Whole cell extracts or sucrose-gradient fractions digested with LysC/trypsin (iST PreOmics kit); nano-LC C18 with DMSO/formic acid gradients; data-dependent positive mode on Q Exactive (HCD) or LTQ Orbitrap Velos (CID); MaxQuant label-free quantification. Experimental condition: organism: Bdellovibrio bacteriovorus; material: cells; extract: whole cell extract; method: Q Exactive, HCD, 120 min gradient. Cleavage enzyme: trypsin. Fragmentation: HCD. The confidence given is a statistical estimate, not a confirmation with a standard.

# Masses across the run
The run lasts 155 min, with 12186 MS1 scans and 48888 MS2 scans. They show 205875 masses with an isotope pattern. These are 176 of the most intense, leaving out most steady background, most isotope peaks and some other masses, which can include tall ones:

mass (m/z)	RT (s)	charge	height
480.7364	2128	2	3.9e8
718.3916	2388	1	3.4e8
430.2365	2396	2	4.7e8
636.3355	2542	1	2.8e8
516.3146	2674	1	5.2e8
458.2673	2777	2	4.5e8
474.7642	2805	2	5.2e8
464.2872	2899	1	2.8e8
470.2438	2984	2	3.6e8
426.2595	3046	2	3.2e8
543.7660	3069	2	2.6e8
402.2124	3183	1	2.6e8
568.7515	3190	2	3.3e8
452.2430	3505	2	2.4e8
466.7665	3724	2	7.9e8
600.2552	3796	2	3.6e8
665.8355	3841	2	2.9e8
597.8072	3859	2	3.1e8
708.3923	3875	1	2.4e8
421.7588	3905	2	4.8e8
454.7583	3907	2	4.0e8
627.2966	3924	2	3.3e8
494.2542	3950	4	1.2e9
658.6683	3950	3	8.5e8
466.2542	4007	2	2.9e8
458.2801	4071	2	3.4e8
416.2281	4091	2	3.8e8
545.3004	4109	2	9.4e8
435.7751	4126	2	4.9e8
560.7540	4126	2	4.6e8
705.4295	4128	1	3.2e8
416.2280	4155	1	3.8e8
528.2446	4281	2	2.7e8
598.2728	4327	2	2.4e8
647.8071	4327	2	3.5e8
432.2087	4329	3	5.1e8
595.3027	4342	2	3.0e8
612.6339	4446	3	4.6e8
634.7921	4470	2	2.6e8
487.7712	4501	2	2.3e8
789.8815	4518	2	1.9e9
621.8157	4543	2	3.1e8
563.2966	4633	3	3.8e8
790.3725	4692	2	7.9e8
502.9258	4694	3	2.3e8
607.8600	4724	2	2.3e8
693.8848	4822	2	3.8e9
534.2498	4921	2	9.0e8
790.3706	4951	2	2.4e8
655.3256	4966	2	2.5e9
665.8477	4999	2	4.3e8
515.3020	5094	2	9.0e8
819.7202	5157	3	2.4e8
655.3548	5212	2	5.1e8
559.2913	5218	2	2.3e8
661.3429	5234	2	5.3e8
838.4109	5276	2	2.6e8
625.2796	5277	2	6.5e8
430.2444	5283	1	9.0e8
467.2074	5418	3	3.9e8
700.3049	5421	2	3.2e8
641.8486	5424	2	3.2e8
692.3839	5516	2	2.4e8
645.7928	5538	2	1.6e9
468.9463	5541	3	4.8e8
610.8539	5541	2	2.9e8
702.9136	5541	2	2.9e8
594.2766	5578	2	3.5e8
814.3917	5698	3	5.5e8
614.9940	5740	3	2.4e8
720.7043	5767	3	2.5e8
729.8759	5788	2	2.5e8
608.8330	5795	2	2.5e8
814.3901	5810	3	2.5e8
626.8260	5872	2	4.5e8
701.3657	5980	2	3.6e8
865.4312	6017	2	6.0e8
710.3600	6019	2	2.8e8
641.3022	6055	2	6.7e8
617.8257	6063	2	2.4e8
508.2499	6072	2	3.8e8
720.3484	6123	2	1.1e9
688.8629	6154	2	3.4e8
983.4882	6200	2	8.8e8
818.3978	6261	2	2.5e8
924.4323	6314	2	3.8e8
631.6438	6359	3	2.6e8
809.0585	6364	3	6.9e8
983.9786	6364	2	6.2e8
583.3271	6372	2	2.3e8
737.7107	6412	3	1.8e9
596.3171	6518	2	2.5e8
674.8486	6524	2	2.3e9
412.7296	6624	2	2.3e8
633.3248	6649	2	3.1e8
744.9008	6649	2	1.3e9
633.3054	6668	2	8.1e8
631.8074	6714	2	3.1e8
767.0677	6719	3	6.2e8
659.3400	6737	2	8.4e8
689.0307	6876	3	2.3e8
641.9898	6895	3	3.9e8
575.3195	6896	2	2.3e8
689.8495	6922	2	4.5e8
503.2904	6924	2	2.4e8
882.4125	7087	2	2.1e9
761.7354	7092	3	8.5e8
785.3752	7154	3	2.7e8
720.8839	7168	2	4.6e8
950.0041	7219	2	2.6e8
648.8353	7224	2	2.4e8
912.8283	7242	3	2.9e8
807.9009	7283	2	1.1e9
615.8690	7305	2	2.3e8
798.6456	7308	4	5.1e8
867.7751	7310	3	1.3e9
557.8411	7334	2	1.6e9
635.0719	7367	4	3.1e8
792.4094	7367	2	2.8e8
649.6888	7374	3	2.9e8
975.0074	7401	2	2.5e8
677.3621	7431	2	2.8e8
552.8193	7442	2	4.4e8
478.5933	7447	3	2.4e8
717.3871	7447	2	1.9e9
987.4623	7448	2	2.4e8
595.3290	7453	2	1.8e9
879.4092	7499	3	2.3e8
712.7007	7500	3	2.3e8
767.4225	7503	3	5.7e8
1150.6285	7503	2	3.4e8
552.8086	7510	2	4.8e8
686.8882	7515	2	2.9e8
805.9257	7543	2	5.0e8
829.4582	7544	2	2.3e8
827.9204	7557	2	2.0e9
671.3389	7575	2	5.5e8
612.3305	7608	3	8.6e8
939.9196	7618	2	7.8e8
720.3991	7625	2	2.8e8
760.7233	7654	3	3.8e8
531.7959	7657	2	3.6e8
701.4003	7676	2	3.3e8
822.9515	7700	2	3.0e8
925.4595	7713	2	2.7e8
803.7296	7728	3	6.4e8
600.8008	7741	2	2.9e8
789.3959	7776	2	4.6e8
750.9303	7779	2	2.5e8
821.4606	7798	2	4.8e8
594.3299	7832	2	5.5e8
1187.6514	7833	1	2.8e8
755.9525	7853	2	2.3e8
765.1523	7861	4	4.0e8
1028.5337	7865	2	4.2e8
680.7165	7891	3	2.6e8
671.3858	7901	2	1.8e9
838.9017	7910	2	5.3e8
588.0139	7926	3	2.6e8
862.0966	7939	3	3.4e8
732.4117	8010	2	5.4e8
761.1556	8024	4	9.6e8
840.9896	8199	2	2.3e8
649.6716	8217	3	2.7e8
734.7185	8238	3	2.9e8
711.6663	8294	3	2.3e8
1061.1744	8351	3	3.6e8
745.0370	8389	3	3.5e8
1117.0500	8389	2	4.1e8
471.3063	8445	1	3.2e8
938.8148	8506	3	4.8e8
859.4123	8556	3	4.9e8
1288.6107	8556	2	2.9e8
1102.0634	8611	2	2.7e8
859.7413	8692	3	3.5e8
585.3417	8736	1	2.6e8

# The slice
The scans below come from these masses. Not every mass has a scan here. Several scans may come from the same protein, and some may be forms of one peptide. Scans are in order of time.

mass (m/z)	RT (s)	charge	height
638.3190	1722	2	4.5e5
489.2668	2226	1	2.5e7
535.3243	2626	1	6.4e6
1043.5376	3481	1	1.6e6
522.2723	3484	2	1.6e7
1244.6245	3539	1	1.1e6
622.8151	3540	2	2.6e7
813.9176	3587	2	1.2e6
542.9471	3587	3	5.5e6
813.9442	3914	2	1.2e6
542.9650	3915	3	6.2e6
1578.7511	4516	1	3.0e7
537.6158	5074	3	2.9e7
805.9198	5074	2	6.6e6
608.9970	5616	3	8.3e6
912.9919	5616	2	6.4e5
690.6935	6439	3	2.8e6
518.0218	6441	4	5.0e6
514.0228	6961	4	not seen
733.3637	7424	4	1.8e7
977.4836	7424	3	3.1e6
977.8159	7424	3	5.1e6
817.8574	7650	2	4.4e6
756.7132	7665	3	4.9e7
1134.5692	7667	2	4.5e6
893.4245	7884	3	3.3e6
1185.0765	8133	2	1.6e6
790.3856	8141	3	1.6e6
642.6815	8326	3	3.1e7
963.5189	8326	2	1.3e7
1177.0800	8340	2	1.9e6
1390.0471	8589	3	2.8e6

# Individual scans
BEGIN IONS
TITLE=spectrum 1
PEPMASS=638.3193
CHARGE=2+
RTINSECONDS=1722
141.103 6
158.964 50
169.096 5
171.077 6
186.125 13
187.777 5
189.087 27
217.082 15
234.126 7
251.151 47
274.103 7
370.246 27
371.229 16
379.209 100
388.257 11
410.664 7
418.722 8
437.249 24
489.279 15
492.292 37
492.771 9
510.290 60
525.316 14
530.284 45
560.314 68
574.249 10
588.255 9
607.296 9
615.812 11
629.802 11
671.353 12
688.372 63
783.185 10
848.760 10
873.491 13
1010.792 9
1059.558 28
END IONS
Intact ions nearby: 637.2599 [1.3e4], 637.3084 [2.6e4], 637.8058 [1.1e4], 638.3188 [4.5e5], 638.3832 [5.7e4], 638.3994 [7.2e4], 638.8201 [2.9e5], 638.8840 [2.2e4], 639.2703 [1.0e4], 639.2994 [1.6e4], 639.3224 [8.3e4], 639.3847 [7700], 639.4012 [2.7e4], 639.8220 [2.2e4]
Fragment ions: 189.087 a2, 217.082 b2, 274.103 b3, 437.249 y7 2+, 489.279 y4, 492.771 y8-H2O 2+, 530.284 y9 2+, 560.314 y5, 588.255 b5, 629.802 prec-NH3 2+, 671.353 y6-NH3, 688.372 y6, 873.491 y7, 1059.558 y9
Rank 1: SEGEK(+57.02)QASINR - moderate, 75%; alternatively other - very low, 25%
From: Putative membrane protein with protease subunit (Bd2675, Q6MJU3), if the peptide is right

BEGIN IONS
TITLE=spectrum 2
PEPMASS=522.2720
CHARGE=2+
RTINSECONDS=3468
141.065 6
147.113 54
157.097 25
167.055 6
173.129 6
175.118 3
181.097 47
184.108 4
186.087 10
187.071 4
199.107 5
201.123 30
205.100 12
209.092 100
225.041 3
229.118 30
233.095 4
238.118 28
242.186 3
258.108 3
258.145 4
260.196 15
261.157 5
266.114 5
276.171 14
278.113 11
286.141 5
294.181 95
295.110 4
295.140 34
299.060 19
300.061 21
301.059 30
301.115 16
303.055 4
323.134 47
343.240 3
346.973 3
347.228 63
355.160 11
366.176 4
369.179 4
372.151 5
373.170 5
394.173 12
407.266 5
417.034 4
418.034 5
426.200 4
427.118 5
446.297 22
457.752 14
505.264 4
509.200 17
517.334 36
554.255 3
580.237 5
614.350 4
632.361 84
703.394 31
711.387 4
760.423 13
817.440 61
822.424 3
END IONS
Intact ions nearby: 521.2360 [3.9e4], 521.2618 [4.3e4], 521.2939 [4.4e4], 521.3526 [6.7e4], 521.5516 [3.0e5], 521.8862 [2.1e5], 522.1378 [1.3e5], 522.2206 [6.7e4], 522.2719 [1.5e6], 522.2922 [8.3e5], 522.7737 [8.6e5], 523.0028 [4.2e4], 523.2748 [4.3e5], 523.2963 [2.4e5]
Fragment ions: 147.113 y1, 173.129 internal-SL-CO, 186.087 internal-GGA, 187.071 internal-AD, 199.107 a2, 201.123 internal-SL, 209.092 b2-H2O, 242.186 y2-H2O, 258.108 internal-ADA, 258.145 internal-AVS, 260.196 y2, 266.114 b3-H2O, 286.141 internal-DAV, 301.115 internal-GGAD, 323.134 b4-H2O, 347.228 y3, 373.170 internal-DAVS, 394.173 b5-H2O, 446.297 y4, 457.752 y10 2+, 509.200 b6-H2O, 517.334 y5, 580.237 b7-H2O, 614.350 y6-H2O, 632.361 y6, 703.394 y7, 760.423 y8, 817.440 y9
Rank 1: EPGGADAVSLK - very high, 99%
From: Putative membrane protein with protease subunit (Bd2675, Q6MJU3)

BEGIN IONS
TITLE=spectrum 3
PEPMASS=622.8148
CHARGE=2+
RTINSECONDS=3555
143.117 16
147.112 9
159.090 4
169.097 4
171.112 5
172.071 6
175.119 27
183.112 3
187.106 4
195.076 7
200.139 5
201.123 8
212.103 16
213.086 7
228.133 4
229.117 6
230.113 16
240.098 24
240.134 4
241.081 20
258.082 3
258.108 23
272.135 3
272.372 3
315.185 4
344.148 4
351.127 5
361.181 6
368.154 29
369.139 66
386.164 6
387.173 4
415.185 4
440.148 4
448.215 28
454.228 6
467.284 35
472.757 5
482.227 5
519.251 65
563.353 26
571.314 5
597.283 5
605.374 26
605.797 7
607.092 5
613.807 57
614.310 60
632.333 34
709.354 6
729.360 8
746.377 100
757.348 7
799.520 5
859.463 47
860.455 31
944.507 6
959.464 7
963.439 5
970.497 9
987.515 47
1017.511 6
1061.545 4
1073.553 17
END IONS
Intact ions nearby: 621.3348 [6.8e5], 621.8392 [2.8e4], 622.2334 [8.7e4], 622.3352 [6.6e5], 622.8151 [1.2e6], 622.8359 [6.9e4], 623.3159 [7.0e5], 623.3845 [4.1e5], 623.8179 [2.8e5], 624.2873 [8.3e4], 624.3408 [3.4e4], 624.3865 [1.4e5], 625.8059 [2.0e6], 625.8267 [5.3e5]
Fragment ions: 175.119 y1, 200.139 internal-IN-CO, 228.133 internal-IN, 230.113 a2, 240.098 b2-H2O, 241.081 b2-NH3, 258.108 b2, 361.181 y3, 368.154 b3-H2O, 369.139 b3-NH3, 386.164 b3, 448.215 y4, 482.227 b4-NH3, 519.251 y5, 613.807 prec-H2O 2+, 614.310 prec-H2O 2+ M+1, 632.333 y6, 709.354 b6-NH3, 729.360 y7-NH3, 746.377 y7, 859.463 y8, 970.497 y9-NH3, 987.515 y9
Rank 1: QEQINLASGER - very high, 99%
From: Putative membrane protein with protease subunit (Bd2675, Q6MJU3)

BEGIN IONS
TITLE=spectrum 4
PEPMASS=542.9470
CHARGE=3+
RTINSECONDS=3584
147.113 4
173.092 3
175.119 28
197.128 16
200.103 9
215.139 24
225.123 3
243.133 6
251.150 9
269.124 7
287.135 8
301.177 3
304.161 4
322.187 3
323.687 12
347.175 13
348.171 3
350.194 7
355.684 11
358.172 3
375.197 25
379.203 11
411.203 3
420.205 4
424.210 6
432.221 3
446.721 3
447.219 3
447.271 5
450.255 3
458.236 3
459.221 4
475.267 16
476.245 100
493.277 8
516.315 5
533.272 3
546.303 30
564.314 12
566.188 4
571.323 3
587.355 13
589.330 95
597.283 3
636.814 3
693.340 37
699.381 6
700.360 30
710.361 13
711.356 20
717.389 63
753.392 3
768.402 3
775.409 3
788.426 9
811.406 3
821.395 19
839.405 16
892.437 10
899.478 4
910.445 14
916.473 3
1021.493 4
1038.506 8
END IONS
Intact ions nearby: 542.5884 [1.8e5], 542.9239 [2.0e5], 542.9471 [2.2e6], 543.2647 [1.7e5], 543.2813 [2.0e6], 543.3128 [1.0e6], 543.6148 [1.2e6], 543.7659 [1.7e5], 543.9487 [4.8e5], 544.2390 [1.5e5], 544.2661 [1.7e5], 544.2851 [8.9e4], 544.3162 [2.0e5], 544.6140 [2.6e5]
Fragment ions: 173.092 internal-TA, 175.119 y1, 200.103 internal-QA, 215.139 a2, 225.123 b2-H2O, 243.133 b2, 251.150 internal-LH, 287.135 y2-NH3, 304.161 y2, 322.187 internal-LHA, 347.175 b6-H2O 2+, 350.194 y6-H2O 2+, 358.172 y3-NH3, 375.197 y3, 411.203 b7-H2O 2+, 420.205 b7 2+, 446.721 b8-H2O 2+, 447.219 b8-H2O 2+ M+1, 458.236 y4-H2O, 459.221 y4-NH3, 475.267 b4-H2O, 476.245 y4, 493.277 b4, 546.303 b5-H2O, 564.314 b5, 571.323 y5-H2O, 589.330 y5, 693.340 b6-H2O, 699.381 y6-H2O, 700.360 y6-NH3, 711.356 b6, 717.389 y6, 775.409 b7-CH4SO, 788.426 y7, 821.395 b7-H2O, 839.405 b7, 892.437 b8-H2O, 910.445 b8, 1038.506 b9
Rank 1: EILHAM(+15.99)QAQITAER - very high, 99%
From: Putative membrane protein with protease subunit (Bd2675, Q6MJU3)

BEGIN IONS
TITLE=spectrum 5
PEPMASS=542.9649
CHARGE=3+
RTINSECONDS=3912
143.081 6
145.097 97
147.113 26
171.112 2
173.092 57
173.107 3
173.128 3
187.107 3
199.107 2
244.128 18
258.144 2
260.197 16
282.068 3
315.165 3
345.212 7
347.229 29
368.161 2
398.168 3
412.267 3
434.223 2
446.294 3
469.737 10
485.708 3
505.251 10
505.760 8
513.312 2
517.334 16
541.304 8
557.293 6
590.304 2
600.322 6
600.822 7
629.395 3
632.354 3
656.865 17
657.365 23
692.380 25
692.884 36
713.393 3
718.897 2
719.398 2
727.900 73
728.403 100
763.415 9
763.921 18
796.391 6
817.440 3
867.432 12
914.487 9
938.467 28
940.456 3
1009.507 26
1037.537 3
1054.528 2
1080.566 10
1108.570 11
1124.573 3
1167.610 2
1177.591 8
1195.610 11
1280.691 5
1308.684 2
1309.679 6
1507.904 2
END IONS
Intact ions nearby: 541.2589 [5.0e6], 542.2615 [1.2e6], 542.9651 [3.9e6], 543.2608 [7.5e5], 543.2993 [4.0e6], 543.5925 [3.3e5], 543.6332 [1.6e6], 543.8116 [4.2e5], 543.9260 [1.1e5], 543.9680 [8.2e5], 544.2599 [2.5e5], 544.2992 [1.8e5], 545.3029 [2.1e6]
Compared with scan 2, the neutral mass is about 583.34 Da heavier. Shared peaks include that scan's y1, y2, y3, y4, y5, y6 and y9.
Fragment ions: 143.081 internal-AA, 145.097 a2, 147.113 y1, 171.112 internal-AV, 173.092 b2, 187.107 internal-VS, 244.128 b3, 258.144 internal-AVS, 260.197 y2, 315.165 b4, 347.229 y3, 398.168 internal-PGGAD, 412.267 internal-AAIR, 446.294 y4, 517.334 y5, 600.322 y12 2+, 600.822 y12 2+ M+1, 632.354 y6, 656.865 y13 2+, 657.365 y13 2+ M+1, 692.380 y14 2+, 692.884 y14 2+ M+1, 713.393 b7, 718.897 y15-H2O 2+, 719.398 y15-H2O 2+ M+1, 727.900 y15 2+, 728.403 y15 2+ M+1, 763.415 y16 2+, 817.440 y9, 914.487 y10
Rank 1: TAAAIREPGGADAVSLK - very high, 99%
From: Putative membrane protein with protease subunit (Bd2675, Q6MJU3)

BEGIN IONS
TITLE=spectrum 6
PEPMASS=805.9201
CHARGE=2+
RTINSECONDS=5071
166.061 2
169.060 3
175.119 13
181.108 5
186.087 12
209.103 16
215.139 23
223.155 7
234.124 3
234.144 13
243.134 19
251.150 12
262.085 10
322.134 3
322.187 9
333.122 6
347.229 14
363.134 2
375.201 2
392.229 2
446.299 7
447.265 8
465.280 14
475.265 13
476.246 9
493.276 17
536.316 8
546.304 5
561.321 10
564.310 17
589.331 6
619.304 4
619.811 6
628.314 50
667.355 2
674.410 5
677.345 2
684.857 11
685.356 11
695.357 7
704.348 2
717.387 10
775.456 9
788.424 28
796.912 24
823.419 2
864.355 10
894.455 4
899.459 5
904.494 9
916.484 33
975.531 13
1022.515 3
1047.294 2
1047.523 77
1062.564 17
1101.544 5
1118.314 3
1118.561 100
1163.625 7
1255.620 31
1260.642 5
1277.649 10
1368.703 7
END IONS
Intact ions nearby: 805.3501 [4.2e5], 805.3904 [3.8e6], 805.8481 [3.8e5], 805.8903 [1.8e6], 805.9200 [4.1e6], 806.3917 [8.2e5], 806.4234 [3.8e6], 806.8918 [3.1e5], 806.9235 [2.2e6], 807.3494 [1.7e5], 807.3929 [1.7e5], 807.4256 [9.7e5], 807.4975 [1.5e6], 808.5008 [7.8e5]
Relative to scan 4, this peptide measures about 15.99 Da lighter. Recurring here: scan 4's b4, b5, y1, y3, y4, y5, y6 and y7. Moved by the same mass: scan 4's b6 to 695.357, b7 to 823.419, b8 to 894.455, b9 to 1022.515.
Fragment ions: 175.119 y1, 181.108 internal-HA-CO, 209.103 internal-HA, 215.139 a2, 223.155 internal-LH-CO, 243.134 b2, 251.150 internal-LH, 322.187 internal-LHA, 375.201 y3, 465.280 a4, 475.265 b4-H2O, 476.246 y4, 493.276 b4, 536.316 a5, 546.304 b5-H2O, 564.310 b5, 589.331 y5, 619.304 y11-H2O 2+, 619.811 y11-H2O 2+ M+1, 628.314 y11 2+, 667.355 a6, 677.345 b6-H2O, 684.857 y12 2+, 685.356 y12 2+ M+1, 695.357 b6, 717.387 y6, 788.424 y7, 796.912 prec-H2O 2+, 823.419 b7, 894.455 b8, 899.459 y8-NH3, 916.484 y8, 1022.515 b9, 1047.523 y9, 1101.544 y10-NH3, 1118.561 y10, 1255.620 y11, 1368.703 y12
Rank 1: EILHAMQAQITAER - very high, 99%
From: Putative membrane protein with protease subunit (Bd2675, Q6MJU3)
Looks chimeric with: GQM(+15.99)NTSAETIDVLSK (2+), giving 186.087 b2, 234.144 y2, 333.122 b3, 347.229 y3, 446.299 y4, 561.321 y5, 674.410 y6, 775.456 y7, 904.494 y8, 975.531 y9, 1062.564 y10

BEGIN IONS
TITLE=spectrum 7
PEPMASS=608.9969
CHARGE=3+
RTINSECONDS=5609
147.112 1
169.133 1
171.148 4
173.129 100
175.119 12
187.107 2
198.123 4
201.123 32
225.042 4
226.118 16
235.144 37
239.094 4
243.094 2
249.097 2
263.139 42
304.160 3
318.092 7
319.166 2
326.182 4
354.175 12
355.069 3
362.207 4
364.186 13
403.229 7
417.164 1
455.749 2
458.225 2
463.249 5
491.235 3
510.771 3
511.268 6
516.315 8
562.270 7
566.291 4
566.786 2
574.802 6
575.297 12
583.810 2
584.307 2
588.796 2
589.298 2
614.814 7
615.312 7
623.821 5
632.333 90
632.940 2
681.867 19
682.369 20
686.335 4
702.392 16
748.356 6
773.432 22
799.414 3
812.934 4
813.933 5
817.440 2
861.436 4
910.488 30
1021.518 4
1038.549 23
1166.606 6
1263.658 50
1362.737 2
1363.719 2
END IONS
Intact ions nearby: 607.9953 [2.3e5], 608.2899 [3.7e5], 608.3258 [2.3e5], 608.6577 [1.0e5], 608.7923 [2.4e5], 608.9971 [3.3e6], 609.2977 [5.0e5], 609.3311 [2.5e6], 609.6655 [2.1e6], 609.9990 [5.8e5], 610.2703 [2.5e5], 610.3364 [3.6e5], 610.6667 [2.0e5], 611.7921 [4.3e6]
Fragment ions: 173.129 a2, 175.119 y1, 198.123 internal-PQ-CO, 201.123 b2, 226.118 internal-PQ, 235.144 internal-VY-CO, 263.139 internal-VY, 304.160 y2, 354.175 internal-PQQ, 362.207 internal-VYV, 364.186 b3, 403.229 y3, 455.749 y7 2+, 463.249 b4, 491.235 internal-PQQH, 510.771 y8-H2O 2+, 511.268 y8-NH3 2+, 516.315 y4, 562.270 internal-PQQHA, 574.802 y9-H2O 2+, 575.297 y9-NH3 2+, 583.810 y9 2+, 584.307 y9 2+ M+1, 623.821 y10-NH3 2+, 632.333 y10 2+, 681.867 y11 2+, 682.369 y11 2+ M+1, 702.392 y5, 748.356 internal-PQQHAW, 773.432 y6, 812.934 y13 2+, 910.488 y7, 1021.518 y8-NH3, 1038.549 y8, 1166.606 y9, 1263.658 y10, 1362.737 y11
Rank 1: TVYVVPQQHAWIVER - very high, 99%
From: Putative membrane protein with protease subunit (Bd2675, Q6MJU3)

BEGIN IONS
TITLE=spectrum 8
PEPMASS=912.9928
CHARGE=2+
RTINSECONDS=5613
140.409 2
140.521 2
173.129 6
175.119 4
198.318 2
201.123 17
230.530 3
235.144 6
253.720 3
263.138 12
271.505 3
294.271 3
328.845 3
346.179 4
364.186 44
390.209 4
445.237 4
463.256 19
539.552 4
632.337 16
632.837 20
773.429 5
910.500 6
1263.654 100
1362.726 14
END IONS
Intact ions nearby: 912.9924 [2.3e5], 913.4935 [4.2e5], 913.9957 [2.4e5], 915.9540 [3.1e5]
Same neutral mass as scan 7, in a different charge state and at about the same time. Shared peaks include that scan's b2, b3, b4, y1, y6, y10, y10 2+ and y11.
Fragment ions: 173.129 a2, 175.119 y1, 201.123 b2, 235.144 internal-VY-CO, 263.138 internal-VY, 346.179 b3-H2O, 364.186 b3, 463.256 b4, 632.337 y10 2+, 632.837 y10 2+ M+1, 773.429 y6, 1263.654 y10, 1362.726 y11
Rank 1: TVYVVPQQHAWIVER - very high, 99%
From: Putative membrane protein with protease subunit (Bd2675, Q6MJU3)

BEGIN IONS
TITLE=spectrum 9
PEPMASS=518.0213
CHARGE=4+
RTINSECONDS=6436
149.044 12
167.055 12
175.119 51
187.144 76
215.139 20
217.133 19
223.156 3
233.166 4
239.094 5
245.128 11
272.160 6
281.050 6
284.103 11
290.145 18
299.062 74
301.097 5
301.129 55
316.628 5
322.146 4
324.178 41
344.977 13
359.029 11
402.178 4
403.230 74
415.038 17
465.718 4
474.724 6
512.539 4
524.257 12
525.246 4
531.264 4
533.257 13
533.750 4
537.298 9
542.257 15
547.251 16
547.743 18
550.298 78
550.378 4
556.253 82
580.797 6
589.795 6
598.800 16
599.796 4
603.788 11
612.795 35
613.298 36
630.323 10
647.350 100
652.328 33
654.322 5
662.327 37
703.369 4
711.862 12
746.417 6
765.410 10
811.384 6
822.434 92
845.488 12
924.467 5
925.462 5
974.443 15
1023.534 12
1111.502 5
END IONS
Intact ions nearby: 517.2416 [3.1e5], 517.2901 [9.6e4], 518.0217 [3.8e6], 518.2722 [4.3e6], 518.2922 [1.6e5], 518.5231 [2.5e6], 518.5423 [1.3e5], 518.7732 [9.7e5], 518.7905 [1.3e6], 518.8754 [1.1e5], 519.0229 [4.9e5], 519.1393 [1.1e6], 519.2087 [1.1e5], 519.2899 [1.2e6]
Fragment ions: 175.119 y1, 217.133 internal-PF-CO, 245.128 internal-PF, 290.145 y2, 301.129 b2, 316.628 b5-H2O 2+, 324.178 y5 2+, 402.178 b3, 403.230 y3, 547.251 b10-H2O 2+, 550.298 y4, 556.253 b10 2+, 603.788 b11-H2O 2+, 612.795 b11 2+, 613.298 b11 2+ M+1, 630.323 y5-NH3, 647.350 y5, 662.327 b12 2+, 711.862 b13 2+, 746.417 y6, 845.488 y7, 974.443 b9, 1111.502 b10
Rank 1: YHTTM(+15.99)GPGLHIVVPFIDR - very high, 99%
From: Putative membrane protein with protease subunit (Bd2675, Q6MJU3)
Looks chimeric with: TLGLDGFSVK (2+), giving 215.139 b2, 272.160 b3, 652.328 y6, 765.410 y7, 822.434 y8

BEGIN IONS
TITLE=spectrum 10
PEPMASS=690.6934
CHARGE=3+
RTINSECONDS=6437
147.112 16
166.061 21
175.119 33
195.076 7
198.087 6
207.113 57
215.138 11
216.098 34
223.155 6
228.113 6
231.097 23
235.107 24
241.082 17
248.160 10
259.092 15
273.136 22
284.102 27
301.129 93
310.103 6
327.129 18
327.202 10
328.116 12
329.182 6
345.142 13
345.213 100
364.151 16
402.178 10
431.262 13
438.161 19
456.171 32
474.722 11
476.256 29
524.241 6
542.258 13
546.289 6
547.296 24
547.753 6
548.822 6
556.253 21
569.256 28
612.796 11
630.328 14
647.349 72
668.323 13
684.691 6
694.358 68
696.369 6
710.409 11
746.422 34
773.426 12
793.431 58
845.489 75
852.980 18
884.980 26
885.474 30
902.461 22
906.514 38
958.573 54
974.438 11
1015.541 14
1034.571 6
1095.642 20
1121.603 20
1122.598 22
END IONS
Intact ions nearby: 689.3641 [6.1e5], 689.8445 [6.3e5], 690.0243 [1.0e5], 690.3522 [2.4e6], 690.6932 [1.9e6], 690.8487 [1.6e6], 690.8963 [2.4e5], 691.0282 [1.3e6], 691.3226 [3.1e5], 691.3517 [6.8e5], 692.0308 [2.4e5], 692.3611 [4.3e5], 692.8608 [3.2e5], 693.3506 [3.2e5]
Fragment ions: 175.119 y1, 273.136 a2, 301.129 b2, 345.142 b6-H2O 2+, 402.178 b3, 556.253 b10 2+, 612.796 b11 2+, 630.328 y5-NH3, 647.349 y5, 684.691 prec-NH3 3+, 710.409 y13 2+, 746.422 y6, 845.489 y7, 852.980 y16-CH4SO 2+, 884.980 y16 2+, 885.474 y16 2+ M+1, 958.573 y8, 974.438 b9, 1095.642 y9
Rank 1: YHTTM(+15.99)GPGLHIVVPFIDR with an M+1 precursor - very high, 99%
From: Putative membrane protein with protease subunit (Bd2675, Q6MJU3)

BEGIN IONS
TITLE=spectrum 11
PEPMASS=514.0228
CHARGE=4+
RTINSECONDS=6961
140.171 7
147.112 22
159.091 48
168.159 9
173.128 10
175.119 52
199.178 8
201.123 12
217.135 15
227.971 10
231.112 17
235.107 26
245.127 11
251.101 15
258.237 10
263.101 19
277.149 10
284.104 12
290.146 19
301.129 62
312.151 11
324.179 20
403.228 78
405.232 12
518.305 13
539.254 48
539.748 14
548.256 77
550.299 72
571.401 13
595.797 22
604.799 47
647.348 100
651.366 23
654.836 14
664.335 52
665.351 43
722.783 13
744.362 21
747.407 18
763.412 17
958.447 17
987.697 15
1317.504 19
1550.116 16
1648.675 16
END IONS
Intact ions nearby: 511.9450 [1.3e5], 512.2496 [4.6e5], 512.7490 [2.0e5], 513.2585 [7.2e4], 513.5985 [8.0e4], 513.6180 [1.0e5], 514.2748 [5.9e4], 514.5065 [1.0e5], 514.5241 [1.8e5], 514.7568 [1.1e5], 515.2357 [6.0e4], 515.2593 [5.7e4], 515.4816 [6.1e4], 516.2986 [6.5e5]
Compared with scan 9, the neutral mass is about 15.99 Da lighter. Recurring here: scan 9's b2, y1, y2, y3, y4, y5 and y5 2+. Moved by the same mass, divided by the ion's charge: that scan's b9 to 958.447, b10 2+ to 548.256, b11 2+ to 604.799.
Fragment ions: 175.119 y1, 217.135 internal-PF-CO, 245.127 internal-PF, 290.146 y2, 301.129 b2, 324.179 y5 2+, 403.228 y3, 518.305 internal-PGLHI, 539.254 b10-H2O 2+, 548.256 b10 2+, 550.299 y4, 595.797 b11-H2O 2+, 604.799 b11 2+, 647.348 y5, 958.447 b9
Rank 1: YHTTMGPGLHIVVPFIDR - very high, 99%
From: Putative membrane protein with protease subunit (Bd2675, Q6MJU3)

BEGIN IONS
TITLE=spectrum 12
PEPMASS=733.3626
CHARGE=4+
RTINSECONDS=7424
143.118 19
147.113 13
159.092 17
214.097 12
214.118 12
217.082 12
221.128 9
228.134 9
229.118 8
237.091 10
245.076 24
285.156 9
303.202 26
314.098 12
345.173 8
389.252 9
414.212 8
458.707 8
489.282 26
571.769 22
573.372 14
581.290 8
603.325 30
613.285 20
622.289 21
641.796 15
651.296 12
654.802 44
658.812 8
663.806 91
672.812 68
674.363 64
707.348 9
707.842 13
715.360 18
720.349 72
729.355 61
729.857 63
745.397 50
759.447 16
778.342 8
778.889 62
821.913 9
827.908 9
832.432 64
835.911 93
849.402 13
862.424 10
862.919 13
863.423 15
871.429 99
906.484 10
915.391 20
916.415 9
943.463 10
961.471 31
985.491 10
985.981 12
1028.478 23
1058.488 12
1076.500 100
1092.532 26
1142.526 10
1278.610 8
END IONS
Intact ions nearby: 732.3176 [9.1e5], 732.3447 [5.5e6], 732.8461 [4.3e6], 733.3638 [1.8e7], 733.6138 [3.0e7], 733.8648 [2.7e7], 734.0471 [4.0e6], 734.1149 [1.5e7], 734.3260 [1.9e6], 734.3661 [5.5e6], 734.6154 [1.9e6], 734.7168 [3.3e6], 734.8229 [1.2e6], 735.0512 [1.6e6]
Fragment ions: 147.113 y1, 159.092 immonium W, 214.118 internal-VN, 217.082 internal-ES, 221.128 a2, 228.134 internal-IN, 229.118 internal-ID, 245.076 internal-DE, 285.156 internal-VNA, 303.202 y3, 489.282 y4, 571.769 b9 2+, 581.290 b15 3+, 603.325 y5, 613.285 b10-H2O 2+, 622.289 b10 2+, 663.806 b11-H2O 2+, 672.812 b11 2+, 674.363 y6, 720.349 b12-H2O 2+, 729.355 b12 2+, 729.857 b12 2+ M+1, 745.397 y7, 778.342 b6, 778.889 b13 2+, 832.432 y8, 835.911 b14 2+, 862.424 b15-H2O 2+, 862.919 b15-NH3 2+, 863.423 b15-NH3 2+ M+1, 871.429 b15 2+, 915.391 b7, 943.463 y9-H2O, 961.471 y9, 985.491 b17 2+, 1028.478 b8, 1058.488 y10-H2O, 1076.500 y10, 1142.526 b9
Rank 1: TFEERDHINTTIVNAIDESAANWGVK - very high, 99%
From: Putative membrane protein with protease subunit (Bd2675, Q6MJU3)

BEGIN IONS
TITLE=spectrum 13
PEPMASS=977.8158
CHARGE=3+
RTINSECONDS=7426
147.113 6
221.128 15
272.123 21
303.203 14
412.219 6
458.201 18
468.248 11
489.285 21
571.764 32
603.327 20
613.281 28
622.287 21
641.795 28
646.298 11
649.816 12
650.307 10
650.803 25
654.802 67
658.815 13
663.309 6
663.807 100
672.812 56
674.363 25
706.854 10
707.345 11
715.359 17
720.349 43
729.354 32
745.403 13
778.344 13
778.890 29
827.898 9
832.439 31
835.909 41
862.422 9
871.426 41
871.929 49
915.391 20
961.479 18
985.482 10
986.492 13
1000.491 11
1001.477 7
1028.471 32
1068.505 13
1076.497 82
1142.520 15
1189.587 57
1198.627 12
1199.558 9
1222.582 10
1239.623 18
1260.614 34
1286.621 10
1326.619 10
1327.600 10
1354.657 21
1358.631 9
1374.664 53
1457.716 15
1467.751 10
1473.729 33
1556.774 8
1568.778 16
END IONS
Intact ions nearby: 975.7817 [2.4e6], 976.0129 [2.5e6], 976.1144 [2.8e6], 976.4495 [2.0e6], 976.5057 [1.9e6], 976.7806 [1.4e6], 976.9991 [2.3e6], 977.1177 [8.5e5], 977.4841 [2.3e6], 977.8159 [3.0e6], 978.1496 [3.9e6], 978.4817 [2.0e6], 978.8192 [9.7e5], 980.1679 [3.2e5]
Fragment ions: 147.113 y1, 221.128 a2, 303.203 y3, 458.201 b7 2+, 489.285 y4, 571.764 b9 2+, 603.327 y5, 613.281 b10-H2O 2+, 622.287 b10 2+, 663.309 b5, 663.807 b11-H2O 2+, 672.812 b11 2+, 674.363 y6, 720.349 b12-H2O 2+, 729.354 b12 2+, 745.403 y7, 778.344 b6, 778.890 b13 2+, 832.439 y8, 835.909 b14 2+, 862.422 b15-H2O 2+, 871.426 b15 2+, 871.929 b15 2+ M+1, 915.391 b7, 961.479 y9, 985.482 b17 2+, 1028.471 b8, 1076.497 y10, 1142.520 b9, 1189.587 y11, 1260.614 y12, 1326.619 b11-H2O, 1327.600 b11-NH3, 1374.664 y13, 1457.716 b12, 1473.729 y14, 1556.774 b13
Rank 1: TFEERDHINTTIVNAIDESAANWGVK with an M+1 precursor - very high, 99%
From: Putative membrane protein with protease subunit (Bd2675, Q6MJU3)

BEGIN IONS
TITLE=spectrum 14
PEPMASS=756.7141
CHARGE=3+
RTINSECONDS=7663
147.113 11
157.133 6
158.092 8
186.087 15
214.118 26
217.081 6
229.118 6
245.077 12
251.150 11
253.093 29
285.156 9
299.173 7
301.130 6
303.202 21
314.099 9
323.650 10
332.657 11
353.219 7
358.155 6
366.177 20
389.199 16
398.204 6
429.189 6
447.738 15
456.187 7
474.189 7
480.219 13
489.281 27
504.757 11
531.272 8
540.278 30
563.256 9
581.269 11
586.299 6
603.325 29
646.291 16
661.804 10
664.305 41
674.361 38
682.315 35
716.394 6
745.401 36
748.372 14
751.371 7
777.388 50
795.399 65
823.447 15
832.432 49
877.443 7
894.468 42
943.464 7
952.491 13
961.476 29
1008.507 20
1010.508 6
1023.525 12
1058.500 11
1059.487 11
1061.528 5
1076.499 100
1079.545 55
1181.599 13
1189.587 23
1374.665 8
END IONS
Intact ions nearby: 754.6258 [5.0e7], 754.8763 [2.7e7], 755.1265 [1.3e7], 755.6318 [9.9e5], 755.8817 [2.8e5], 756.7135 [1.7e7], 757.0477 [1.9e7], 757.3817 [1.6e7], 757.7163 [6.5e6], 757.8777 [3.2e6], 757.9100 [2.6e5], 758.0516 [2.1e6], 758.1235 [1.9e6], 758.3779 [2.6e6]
Relative to scan 12, this peptide measures about 662.30 Da lighter. Recurring here: that scan's y3, y4, y5, y6, y7, y8, y9 and y10. Shifted by that mass, divided by the ion's charge: scan 12's b7 to 253.093 (b2 here), b8 to 366.177 (b3 here), b9 to 480.219 (b4 here), b12 2+ to 398.204 (b7 2+ here), b13 2+ to 447.738 (b8 2+ here).
Fragment ions: 147.113 y1, 158.092 internal-NA-CO, 186.087 internal-NA, 214.118 internal-VN, 217.081 internal-ES, 229.118 internal-ID, 245.077 internal-DE, 251.150 internal-HI, 253.093 b2, 285.156 internal-VNA, 299.173 internal-NAI, 301.130 internal-NW, 303.202 y3, 332.657 b6-H2O 2+, 366.177 b3, 389.199 b7-H2O 2+, 398.204 b7 2+, 429.189 internal-ANWG, 447.738 b8 2+, 480.219 b4, 489.281 y4, 504.757 b9 2+, 531.272 b10-H2O 2+, 540.278 b10 2+, 563.256 b5-H2O, 581.269 b5, 586.299 y5-NH3, 603.325 y5, 664.305 b6-H2O, 674.361 y6, 682.315 b6, 745.401 y7, 777.388 b7-H2O, 795.399 b7, 832.432 y8, 877.443 b8-NH3, 894.468 b8, 943.464 y9-H2O, 961.476 y9, 1008.507 b9, 1058.500 y10-H2O, 1076.499 y10, 1079.545 b10, 1189.587 y11, 1374.665 y13
Rank 1: DHINTTIVNAIDESAANWGVK - very high, 99%
From: Putative membrane protein with protease subunit (Bd2675, Q6MJU3)

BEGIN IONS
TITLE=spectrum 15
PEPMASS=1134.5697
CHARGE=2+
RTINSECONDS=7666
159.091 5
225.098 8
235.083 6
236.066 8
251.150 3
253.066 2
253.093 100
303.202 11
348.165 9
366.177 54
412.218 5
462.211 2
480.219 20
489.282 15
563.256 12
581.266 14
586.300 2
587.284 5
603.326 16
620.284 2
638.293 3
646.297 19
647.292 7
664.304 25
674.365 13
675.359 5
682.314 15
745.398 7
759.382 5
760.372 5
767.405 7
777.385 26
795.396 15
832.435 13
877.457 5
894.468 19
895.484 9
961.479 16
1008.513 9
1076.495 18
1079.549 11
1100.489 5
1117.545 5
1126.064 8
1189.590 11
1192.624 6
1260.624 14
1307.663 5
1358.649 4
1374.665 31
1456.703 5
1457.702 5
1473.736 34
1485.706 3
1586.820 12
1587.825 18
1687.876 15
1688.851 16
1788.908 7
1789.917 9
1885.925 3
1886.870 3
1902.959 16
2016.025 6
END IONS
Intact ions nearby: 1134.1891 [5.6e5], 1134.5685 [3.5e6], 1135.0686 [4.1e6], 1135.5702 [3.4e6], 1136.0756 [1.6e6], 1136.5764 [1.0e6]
Same neutral mass as scan 14, at another charge and at about the same time. Recurring here: scan 14's y5, y6, y7, y8, y9, y10, y11 and y13.
Fragment ions: 159.091 immonium W, 225.098 a2, 235.083 b2-H2O, 251.150 internal-HI, 253.093 b2, 303.202 y3, 348.165 b3-H2O, 366.177 b3, 462.211 b4-H2O, 480.219 b4, 489.282 y4, 563.256 b5-H2O, 581.266 b5, 586.300 y5-NH3, 603.326 y5, 664.304 b6-H2O, 674.365 y6, 682.314 b6, 745.398 y7, 767.405 a7, 777.385 b7-H2O, 795.396 b7, 832.435 y8, 877.457 b8-NH3, 894.468 b8, 961.479 y9, 1008.513 b9, 1076.495 y10, 1079.549 b10, 1126.064 prec-NH3 2+, 1189.590 y11, 1192.624 b11, 1260.624 y12, 1307.663 b12, 1374.665 y13, 1456.703 y14-NH3, 1457.702 y14-NH3 M+1, 1473.736 y14, 1586.820 y15, 1587.825 y15 M+1, 1687.876 y16, 1788.908 y17, 1789.917 y17 M+1, 1885.925 y18-NH3, 1902.959 y18, 2016.025 y19
Rank 1: DHINTTIVNAIDESAANWGVK - very high, 99%
From: Putative membrane protein with protease subunit (Bd2675, Q6MJU3)

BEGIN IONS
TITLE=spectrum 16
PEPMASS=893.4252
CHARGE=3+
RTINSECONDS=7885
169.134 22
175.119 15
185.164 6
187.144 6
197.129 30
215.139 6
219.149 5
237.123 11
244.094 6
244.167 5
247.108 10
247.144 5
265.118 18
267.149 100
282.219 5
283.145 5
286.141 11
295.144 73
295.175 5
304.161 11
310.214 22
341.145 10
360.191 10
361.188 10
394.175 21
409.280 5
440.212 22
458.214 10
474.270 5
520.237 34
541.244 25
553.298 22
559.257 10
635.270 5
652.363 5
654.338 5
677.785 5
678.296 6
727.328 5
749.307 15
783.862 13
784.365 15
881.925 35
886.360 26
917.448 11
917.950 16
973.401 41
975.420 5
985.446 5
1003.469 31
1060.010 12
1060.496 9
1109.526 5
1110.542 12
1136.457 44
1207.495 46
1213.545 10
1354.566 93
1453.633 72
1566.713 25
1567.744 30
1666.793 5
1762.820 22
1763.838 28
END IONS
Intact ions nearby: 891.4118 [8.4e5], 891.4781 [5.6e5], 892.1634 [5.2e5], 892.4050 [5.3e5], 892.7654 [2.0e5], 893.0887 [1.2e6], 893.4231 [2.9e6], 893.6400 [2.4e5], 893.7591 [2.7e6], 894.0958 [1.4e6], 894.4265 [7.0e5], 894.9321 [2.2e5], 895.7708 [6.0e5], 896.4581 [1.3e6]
Fragment ions: no ion series assigned
Rank 1: no reliable match

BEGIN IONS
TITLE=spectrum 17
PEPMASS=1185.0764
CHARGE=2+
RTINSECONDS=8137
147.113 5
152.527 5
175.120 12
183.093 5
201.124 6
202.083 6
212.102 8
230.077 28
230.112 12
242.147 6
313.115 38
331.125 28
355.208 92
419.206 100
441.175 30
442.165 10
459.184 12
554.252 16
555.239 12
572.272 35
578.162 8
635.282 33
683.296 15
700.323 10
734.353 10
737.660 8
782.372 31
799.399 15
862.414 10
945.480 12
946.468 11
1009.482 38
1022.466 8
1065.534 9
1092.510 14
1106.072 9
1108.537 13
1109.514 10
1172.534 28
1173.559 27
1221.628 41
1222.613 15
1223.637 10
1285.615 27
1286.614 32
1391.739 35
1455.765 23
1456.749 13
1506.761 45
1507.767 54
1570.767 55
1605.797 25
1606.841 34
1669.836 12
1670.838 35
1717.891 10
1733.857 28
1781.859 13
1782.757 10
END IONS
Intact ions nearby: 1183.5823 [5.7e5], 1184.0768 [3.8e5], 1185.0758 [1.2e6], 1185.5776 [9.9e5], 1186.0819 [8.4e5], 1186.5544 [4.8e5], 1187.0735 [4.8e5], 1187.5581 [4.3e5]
Fragment ions: 175.120 y1, 201.124 internal-VT, 202.083 a2, 212.102 internal-TQ-H2O, 230.077 b2, 230.112 internal-TQ, 313.115 b3-H2O, 331.125 b3, 355.208 y3-CH4SO, 419.206 y3, 441.175 b4-H2O, 442.165 b4-NH3, 459.184 b4, 554.252 b5-H2O, 555.239 b5-NH3, 572.272 b5, 635.282 y5, 683.296 b6-NH3, 700.323 b6, 734.353 y6, 782.372 b7-NH3, 799.399 b7, 862.414 y7, 945.480 y8-CH4SO, 1009.482 y8, 1172.534 y9, 1221.628 y10-CH4SO, 1285.615 y10, 1286.614 y10 M+1, 1391.739 y12-CH4SO, 1506.761 y13-CH4SO, 1507.767 b13, 1570.767 y13, 1669.836 y14
Rank 1: DNTQLQVDGILYFQVTDPM(+15.99)R - very high, 99%
From: Putative membrane protein with protease subunit (Bd2675, Q6MJU3)

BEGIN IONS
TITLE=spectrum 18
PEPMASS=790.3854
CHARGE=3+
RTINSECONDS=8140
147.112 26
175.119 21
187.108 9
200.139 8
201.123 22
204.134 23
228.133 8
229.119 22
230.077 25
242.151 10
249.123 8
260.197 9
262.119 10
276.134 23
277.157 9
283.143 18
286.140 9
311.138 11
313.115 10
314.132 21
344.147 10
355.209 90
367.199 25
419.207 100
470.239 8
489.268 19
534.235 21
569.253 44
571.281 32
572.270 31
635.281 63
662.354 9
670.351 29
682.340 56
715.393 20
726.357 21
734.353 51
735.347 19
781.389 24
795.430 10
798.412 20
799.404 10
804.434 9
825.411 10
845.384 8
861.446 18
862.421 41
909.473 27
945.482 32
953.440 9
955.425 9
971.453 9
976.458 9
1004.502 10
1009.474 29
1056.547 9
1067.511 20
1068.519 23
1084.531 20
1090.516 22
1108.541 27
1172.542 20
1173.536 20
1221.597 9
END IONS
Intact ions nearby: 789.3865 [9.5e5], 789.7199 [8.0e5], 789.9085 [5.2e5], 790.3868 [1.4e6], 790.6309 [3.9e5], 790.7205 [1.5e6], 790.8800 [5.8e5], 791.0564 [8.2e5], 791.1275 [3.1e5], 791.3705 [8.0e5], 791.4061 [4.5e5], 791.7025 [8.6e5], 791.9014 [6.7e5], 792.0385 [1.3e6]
Same neutral mass as scan 17, in a different charge state and at about the same time. Recurring here: that scan's b7, y1, y3, y5, y6, y7, y8 and y9.
Fragment ions: 175.119 y1, 230.077 b2, 286.140 internal-DGI, 313.115 b3-H2O, 314.132 internal-TDP, 355.209 y3-CH4SO, 419.207 y3, 470.239 y4-CH4SO, 534.235 y4, 571.281 y5-CH4SO, 572.270 b5, 635.281 y5, 670.351 y6-CH4SO, 734.353 y6, 781.389 b7-H2O, 798.412 y7-CH4SO, 799.404 b7, 845.384 y7-NH3, 862.421 y7, 945.482 y8-CH4SO, 953.440 b9-H2O, 971.453 b9, 1009.474 y8, 1067.511 b10-NH3, 1068.519 b10-NH3 M+1, 1084.531 b10, 1108.541 y9-CH4SO, 1172.542 y9, 1173.536 y9 M+1
Rank 1: DNTQLQVDGILYFQVTDPM(+15.99)R - very high, 99%
From: Putative membrane protein with protease subunit (Bd2675, Q6MJU3)

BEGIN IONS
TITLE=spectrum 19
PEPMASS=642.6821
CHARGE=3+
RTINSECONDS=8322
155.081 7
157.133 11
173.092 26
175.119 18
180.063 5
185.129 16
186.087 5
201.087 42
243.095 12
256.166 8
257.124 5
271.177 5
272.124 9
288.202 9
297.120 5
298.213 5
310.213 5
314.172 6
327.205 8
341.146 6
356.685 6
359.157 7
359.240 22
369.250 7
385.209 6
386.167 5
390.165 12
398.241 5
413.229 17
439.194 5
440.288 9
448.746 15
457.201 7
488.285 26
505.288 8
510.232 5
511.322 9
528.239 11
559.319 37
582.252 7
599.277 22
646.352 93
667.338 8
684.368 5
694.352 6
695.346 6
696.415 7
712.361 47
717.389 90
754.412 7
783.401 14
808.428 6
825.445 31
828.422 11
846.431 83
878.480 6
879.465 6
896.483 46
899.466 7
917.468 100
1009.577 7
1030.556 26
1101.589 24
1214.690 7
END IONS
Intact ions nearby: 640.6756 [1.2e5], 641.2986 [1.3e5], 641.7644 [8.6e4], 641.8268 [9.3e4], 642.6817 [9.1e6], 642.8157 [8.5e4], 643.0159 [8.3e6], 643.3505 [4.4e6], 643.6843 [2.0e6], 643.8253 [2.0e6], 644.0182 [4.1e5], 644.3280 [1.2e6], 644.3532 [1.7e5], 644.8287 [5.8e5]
Fragment ions: 157.133 internal-AI-CO, 173.092 a2, 175.119 y1, 185.129 internal-AI, 186.087 internal-GQ, 201.087 b2, 256.166 internal-AAI, 257.124 internal-GQA, 271.177 y2-NH3, 272.124 internal-AEA, 288.202 y2, 298.213 internal-AIL, 314.172 internal-IAE, 327.205 internal-AAAI, 359.157 internal-AEAS, 359.240 y3, 369.250 internal-AAIL, 385.209 internal-AIAE, 386.167 b4, 439.194 b5-H2O, 457.201 b5, 488.285 y4, 510.232 b6-H2O, 528.239 b6, 559.319 y5, 582.252 b7-NH3, 599.277 b7, 646.352 y6, 684.368 a8, 694.352 b8-H2O, 712.361 b8, 717.389 y7, 825.445 b9, 828.422 y8-H2O, 846.431 y8, 878.480 b10-H2O, 879.465 b10-NH3, 896.483 b10, 899.466 y9-H2O, 917.468 y9, 1030.556 y10, 1101.589 y11
Rank 1: AEGQAAAILAIAEASAEALR - very high, 99%
From: Putative membrane protein with protease subunit (Bd2675, Q6MJU3)

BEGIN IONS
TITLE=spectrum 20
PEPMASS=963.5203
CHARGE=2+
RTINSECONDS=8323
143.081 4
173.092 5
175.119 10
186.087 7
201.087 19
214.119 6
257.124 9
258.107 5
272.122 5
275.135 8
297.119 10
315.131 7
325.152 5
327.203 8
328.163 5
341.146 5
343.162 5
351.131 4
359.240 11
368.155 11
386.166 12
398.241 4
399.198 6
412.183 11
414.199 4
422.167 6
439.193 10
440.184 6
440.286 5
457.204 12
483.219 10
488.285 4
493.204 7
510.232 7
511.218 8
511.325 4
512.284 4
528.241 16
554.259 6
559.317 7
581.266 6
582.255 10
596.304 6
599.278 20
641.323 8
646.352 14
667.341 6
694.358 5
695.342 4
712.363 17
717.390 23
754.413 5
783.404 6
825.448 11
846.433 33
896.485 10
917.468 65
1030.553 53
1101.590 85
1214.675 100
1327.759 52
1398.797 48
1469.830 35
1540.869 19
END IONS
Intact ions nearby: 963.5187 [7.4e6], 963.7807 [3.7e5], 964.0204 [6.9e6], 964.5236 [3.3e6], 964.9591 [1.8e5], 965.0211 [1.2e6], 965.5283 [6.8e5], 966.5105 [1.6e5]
The same neutral mass as scan 19, at another charge and at about the same time. Recurring here: scan 19's y4, y5, y6, y7, y8, y9, y10 and y11.
Fragment ions: 143.081 internal-AA, 173.092 a2, 175.119 y1, 186.087 internal-GQ, 201.087 b2, 214.119 internal-AAA, 257.124 internal-GQA, 258.107 b3, 272.122 internal-AEA, 297.119 internal-EGQ-H2O, 315.131 internal-EGQ, 327.203 internal-AAAI, 328.163 internal-GQAA, 359.240 y3, 368.155 b4-H2O, 386.166 b4, 439.193 b5-H2O, 457.204 b5, 488.285 y4, 510.232 b6-H2O, 511.218 b6-NH3, 528.241 b6, 559.317 y5, 581.266 b7-H2O, 582.255 b7-NH3, 599.278 b7, 646.352 y6, 694.358 b8-H2O, 695.342 b8-NH3, 712.363 b8, 717.390 y7, 825.448 b9, 846.433 y8, 896.485 b10, 917.468 y9, 1030.553 y10, 1101.590 y11, 1214.675 y12, 1327.759 y13, 1398.797 y14, 1469.830 y15, 1540.869 y16
Rank 1: AEGQAAAILAIAEASAEALR - very high, 99%
From: Putative membrane protein with protease subunit (Bd2675, Q6MJU3)

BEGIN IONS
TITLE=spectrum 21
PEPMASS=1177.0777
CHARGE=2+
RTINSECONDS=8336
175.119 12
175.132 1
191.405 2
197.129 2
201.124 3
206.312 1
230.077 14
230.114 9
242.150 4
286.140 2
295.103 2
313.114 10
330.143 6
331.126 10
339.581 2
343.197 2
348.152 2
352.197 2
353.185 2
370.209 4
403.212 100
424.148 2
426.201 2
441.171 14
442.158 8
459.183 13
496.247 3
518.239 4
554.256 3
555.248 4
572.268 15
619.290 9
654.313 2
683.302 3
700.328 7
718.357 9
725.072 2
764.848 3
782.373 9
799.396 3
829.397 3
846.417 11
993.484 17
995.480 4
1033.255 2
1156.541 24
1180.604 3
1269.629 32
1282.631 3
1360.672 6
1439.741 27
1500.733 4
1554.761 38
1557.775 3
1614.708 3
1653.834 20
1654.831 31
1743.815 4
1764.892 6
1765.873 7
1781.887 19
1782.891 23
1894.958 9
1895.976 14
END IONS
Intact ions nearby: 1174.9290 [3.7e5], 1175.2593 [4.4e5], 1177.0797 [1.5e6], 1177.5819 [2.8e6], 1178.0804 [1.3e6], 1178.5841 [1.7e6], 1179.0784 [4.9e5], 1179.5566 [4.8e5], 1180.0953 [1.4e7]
Relative to scan 18, this peptide measures about 15.99 Da lighter. Shared peaks include that scan's b2, b5, b7 and y1. Moved by the same mass: that scan's y3 to 403.212, y4 to 518.239, y5 to 619.290, y6 to 718.357, y7 to 846.417.
Fragment ions: 175.119 y1, 201.124 internal-VT, 230.077 b2, 230.114 internal-TQ, 242.150 internal-QL, 286.140 internal-DGI, 313.114 b3-H2O, 331.126 b3, 343.197 internal-TQL, 370.209 internal-QLQ, 403.212 y3, 441.171 b4-H2O, 442.158 b4-NH3, 459.183 b4, 518.239 y4, 554.256 b5-H2O, 555.248 b5-NH3, 572.268 b5, 619.290 y5, 683.302 b6-NH3, 700.328 b6, 718.357 y6, 782.373 b7-NH3, 799.396 b7, 829.397 y7-NH3, 846.417 y7, 993.484 y8, 1156.541 y9, 1269.629 y10, 1360.672 b12, 1439.741 y12, 1554.761 y13, 1653.834 y14, 1654.831 y14 M+1, 1781.887 y15, 1782.891 y15 M+1, 1894.958 y16, 1895.976 y16 M+1
Rank 1: DNTQLQVDGILYFQVTDPMR - very high, 99%
From: Putative membrane protein with protease subunit (Bd2675, Q6MJU3)

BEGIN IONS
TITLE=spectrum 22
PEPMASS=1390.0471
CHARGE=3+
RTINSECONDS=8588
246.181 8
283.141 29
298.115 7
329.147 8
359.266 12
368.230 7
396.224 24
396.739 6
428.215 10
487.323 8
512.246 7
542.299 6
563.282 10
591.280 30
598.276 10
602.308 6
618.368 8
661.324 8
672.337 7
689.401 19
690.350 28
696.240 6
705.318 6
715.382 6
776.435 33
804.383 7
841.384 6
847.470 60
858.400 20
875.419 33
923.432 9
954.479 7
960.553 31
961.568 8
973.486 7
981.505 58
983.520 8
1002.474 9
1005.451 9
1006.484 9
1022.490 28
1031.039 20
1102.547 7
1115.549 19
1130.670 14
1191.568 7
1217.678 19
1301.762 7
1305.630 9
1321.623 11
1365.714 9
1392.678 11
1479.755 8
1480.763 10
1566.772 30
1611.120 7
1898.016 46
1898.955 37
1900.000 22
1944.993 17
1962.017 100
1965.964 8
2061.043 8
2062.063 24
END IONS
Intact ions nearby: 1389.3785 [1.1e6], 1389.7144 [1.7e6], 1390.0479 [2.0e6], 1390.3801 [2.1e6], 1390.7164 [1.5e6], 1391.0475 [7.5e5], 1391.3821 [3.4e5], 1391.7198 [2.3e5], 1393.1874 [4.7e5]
Fragment ions: 246.181 y2, 283.141 internal-PAN, 329.147 internal-AEQ, 359.266 y3, 396.224 internal-PANL, 428.215 b4, 487.323 y4, 563.282 a5, 591.280 b5, 618.368 y5, 672.337 b6-H2O, 689.401 y6, 690.350 b6, 776.435 y7, 804.383 b7, 847.470 y8, 858.400 b8-NH3, 875.419 b8, 960.553 y9, 981.505 y19 2+, 1005.451 b9-NH3, 1022.490 b9, 1031.039 y20 2+, 1130.670 y11, 1217.678 y12, 1321.623 b12, 1392.678 b13, 1479.755 y14, 1480.763 y14 M+1, 1566.772 y15, 1898.016 y19-CH4SO, 1944.993 y19-NH3, 1962.017 y19, 2061.043 y20, 2062.063 y20 M+1
Rank 1: VAEQYVNAFGELAATNNSIIVPANLSDM(+15.99)SGLIASAMQIVK with an M+2 precursor - high, 95%
From: Putative membrane protein with protease subunit (Bd2675, Q6MJU3)

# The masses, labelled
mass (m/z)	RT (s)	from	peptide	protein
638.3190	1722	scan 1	SEGEK(+57.02)QASINR (uncertain)	Putative membrane protein with protease subunit (Q6MJU3), if the peptide is right
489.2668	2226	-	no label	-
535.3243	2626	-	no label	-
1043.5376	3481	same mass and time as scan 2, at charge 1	EPGGADAVSLK	Putative membrane protein with protease subunit (Q6MJU3)
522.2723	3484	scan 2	EPGGADAVSLK	Putative membrane protein with protease subunit (Q6MJU3)
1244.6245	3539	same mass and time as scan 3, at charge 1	QEQINLASGER	Putative membrane protein with protease subunit (Q6MJU3)
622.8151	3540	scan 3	QEQINLASGER	Putative membrane protein with protease subunit (Q6MJU3)
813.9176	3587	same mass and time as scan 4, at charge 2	EILHAM(+15.99)QAQITAER	Putative membrane protein with protease subunit (Q6MJU3)
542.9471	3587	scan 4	EILHAM(+15.99)QAQITAER	Putative membrane protein with protease subunit (Q6MJU3)
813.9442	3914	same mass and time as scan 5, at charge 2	TAAAIREPGGADAVSLK	Putative membrane protein with protease subunit (Q6MJU3)
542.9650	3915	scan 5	TAAAIREPGGADAVSLK	Putative membrane protein with protease subunit (Q6MJU3)
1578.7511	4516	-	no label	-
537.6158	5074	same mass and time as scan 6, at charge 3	EILHAMQAQITAER	Putative membrane protein with protease subunit (Q6MJU3)
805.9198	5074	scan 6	EILHAMQAQITAER	Putative membrane protein with protease subunit (Q6MJU3)
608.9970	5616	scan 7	TVYVVPQQHAWIVER	Putative membrane protein with protease subunit (Q6MJU3)
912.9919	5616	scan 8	TVYVVPQQHAWIVER	Putative membrane protein with protease subunit (Q6MJU3)
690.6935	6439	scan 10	YHTTM(+15.99)GPGLHIVVPFIDR with an M+1 precursor	Putative membrane protein with protease subunit (Q6MJU3)
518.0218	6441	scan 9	YHTTM(+15.99)GPGLHIVVPFIDR	Putative membrane protein with protease subunit (Q6MJU3)
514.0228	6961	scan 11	YHTTMGPGLHIVVPFIDR	Putative membrane protein with protease subunit (Q6MJU3)
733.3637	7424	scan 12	TFEERDHINTTIVNAIDESAANWGVK	Putative membrane protein with protease subunit (Q6MJU3)
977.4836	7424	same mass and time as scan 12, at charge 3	TFEERDHINTTIVNAIDESAANWGVK	Putative membrane protein with protease subunit (Q6MJU3)
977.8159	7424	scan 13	TFEERDHINTTIVNAIDESAANWGVK with an M+1 precursor	Putative membrane protein with protease subunit (Q6MJU3)
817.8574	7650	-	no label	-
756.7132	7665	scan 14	DHINTTIVNAIDESAANWGVK	Putative membrane protein with protease subunit (Q6MJU3)
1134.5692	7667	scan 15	DHINTTIVNAIDESAANWGVK	Putative membrane protein with protease subunit (Q6MJU3)
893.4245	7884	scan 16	no label	-
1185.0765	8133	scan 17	DNTQLQVDGILYFQVTDPM(+15.99)R	Putative membrane protein with protease subunit (Q6MJU3)
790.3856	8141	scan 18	DNTQLQVDGILYFQVTDPM(+15.99)R	Putative membrane protein with protease subunit (Q6MJU3)
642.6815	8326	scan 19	AEGQAAAILAIAEASAEALR	Putative membrane protein with protease subunit (Q6MJU3)
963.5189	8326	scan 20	AEGQAAAILAIAEASAEALR	Putative membrane protein with protease subunit (Q6MJU3)
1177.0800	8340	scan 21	DNTQLQVDGILYFQVTDPMR	Putative membrane protein with protease subunit (Q6MJU3)
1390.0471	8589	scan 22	VAEQYVNAFGELAATNNSIIVPANLSDM(+15.99)SGLIASAMQIVK with an M+2 precursor	Putative membrane protein with protease subunit (Q6MJU3)

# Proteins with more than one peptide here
- Scans 2, 3, 4, 5, 6, 7, 8, 9, 10, 11, 12, 13, 14, 15, 17, 18, 19, 20, 21 and 22: 11 peptides of Putative membrane protein with protease subunit (Bd2675, Q6MJU3). These scans cover residues 24-38, 42-59, 82-101, 133-158, 172-185, 199-209, 227-246 and 248-304 of its 307 residues. Scan 1 may belong here too.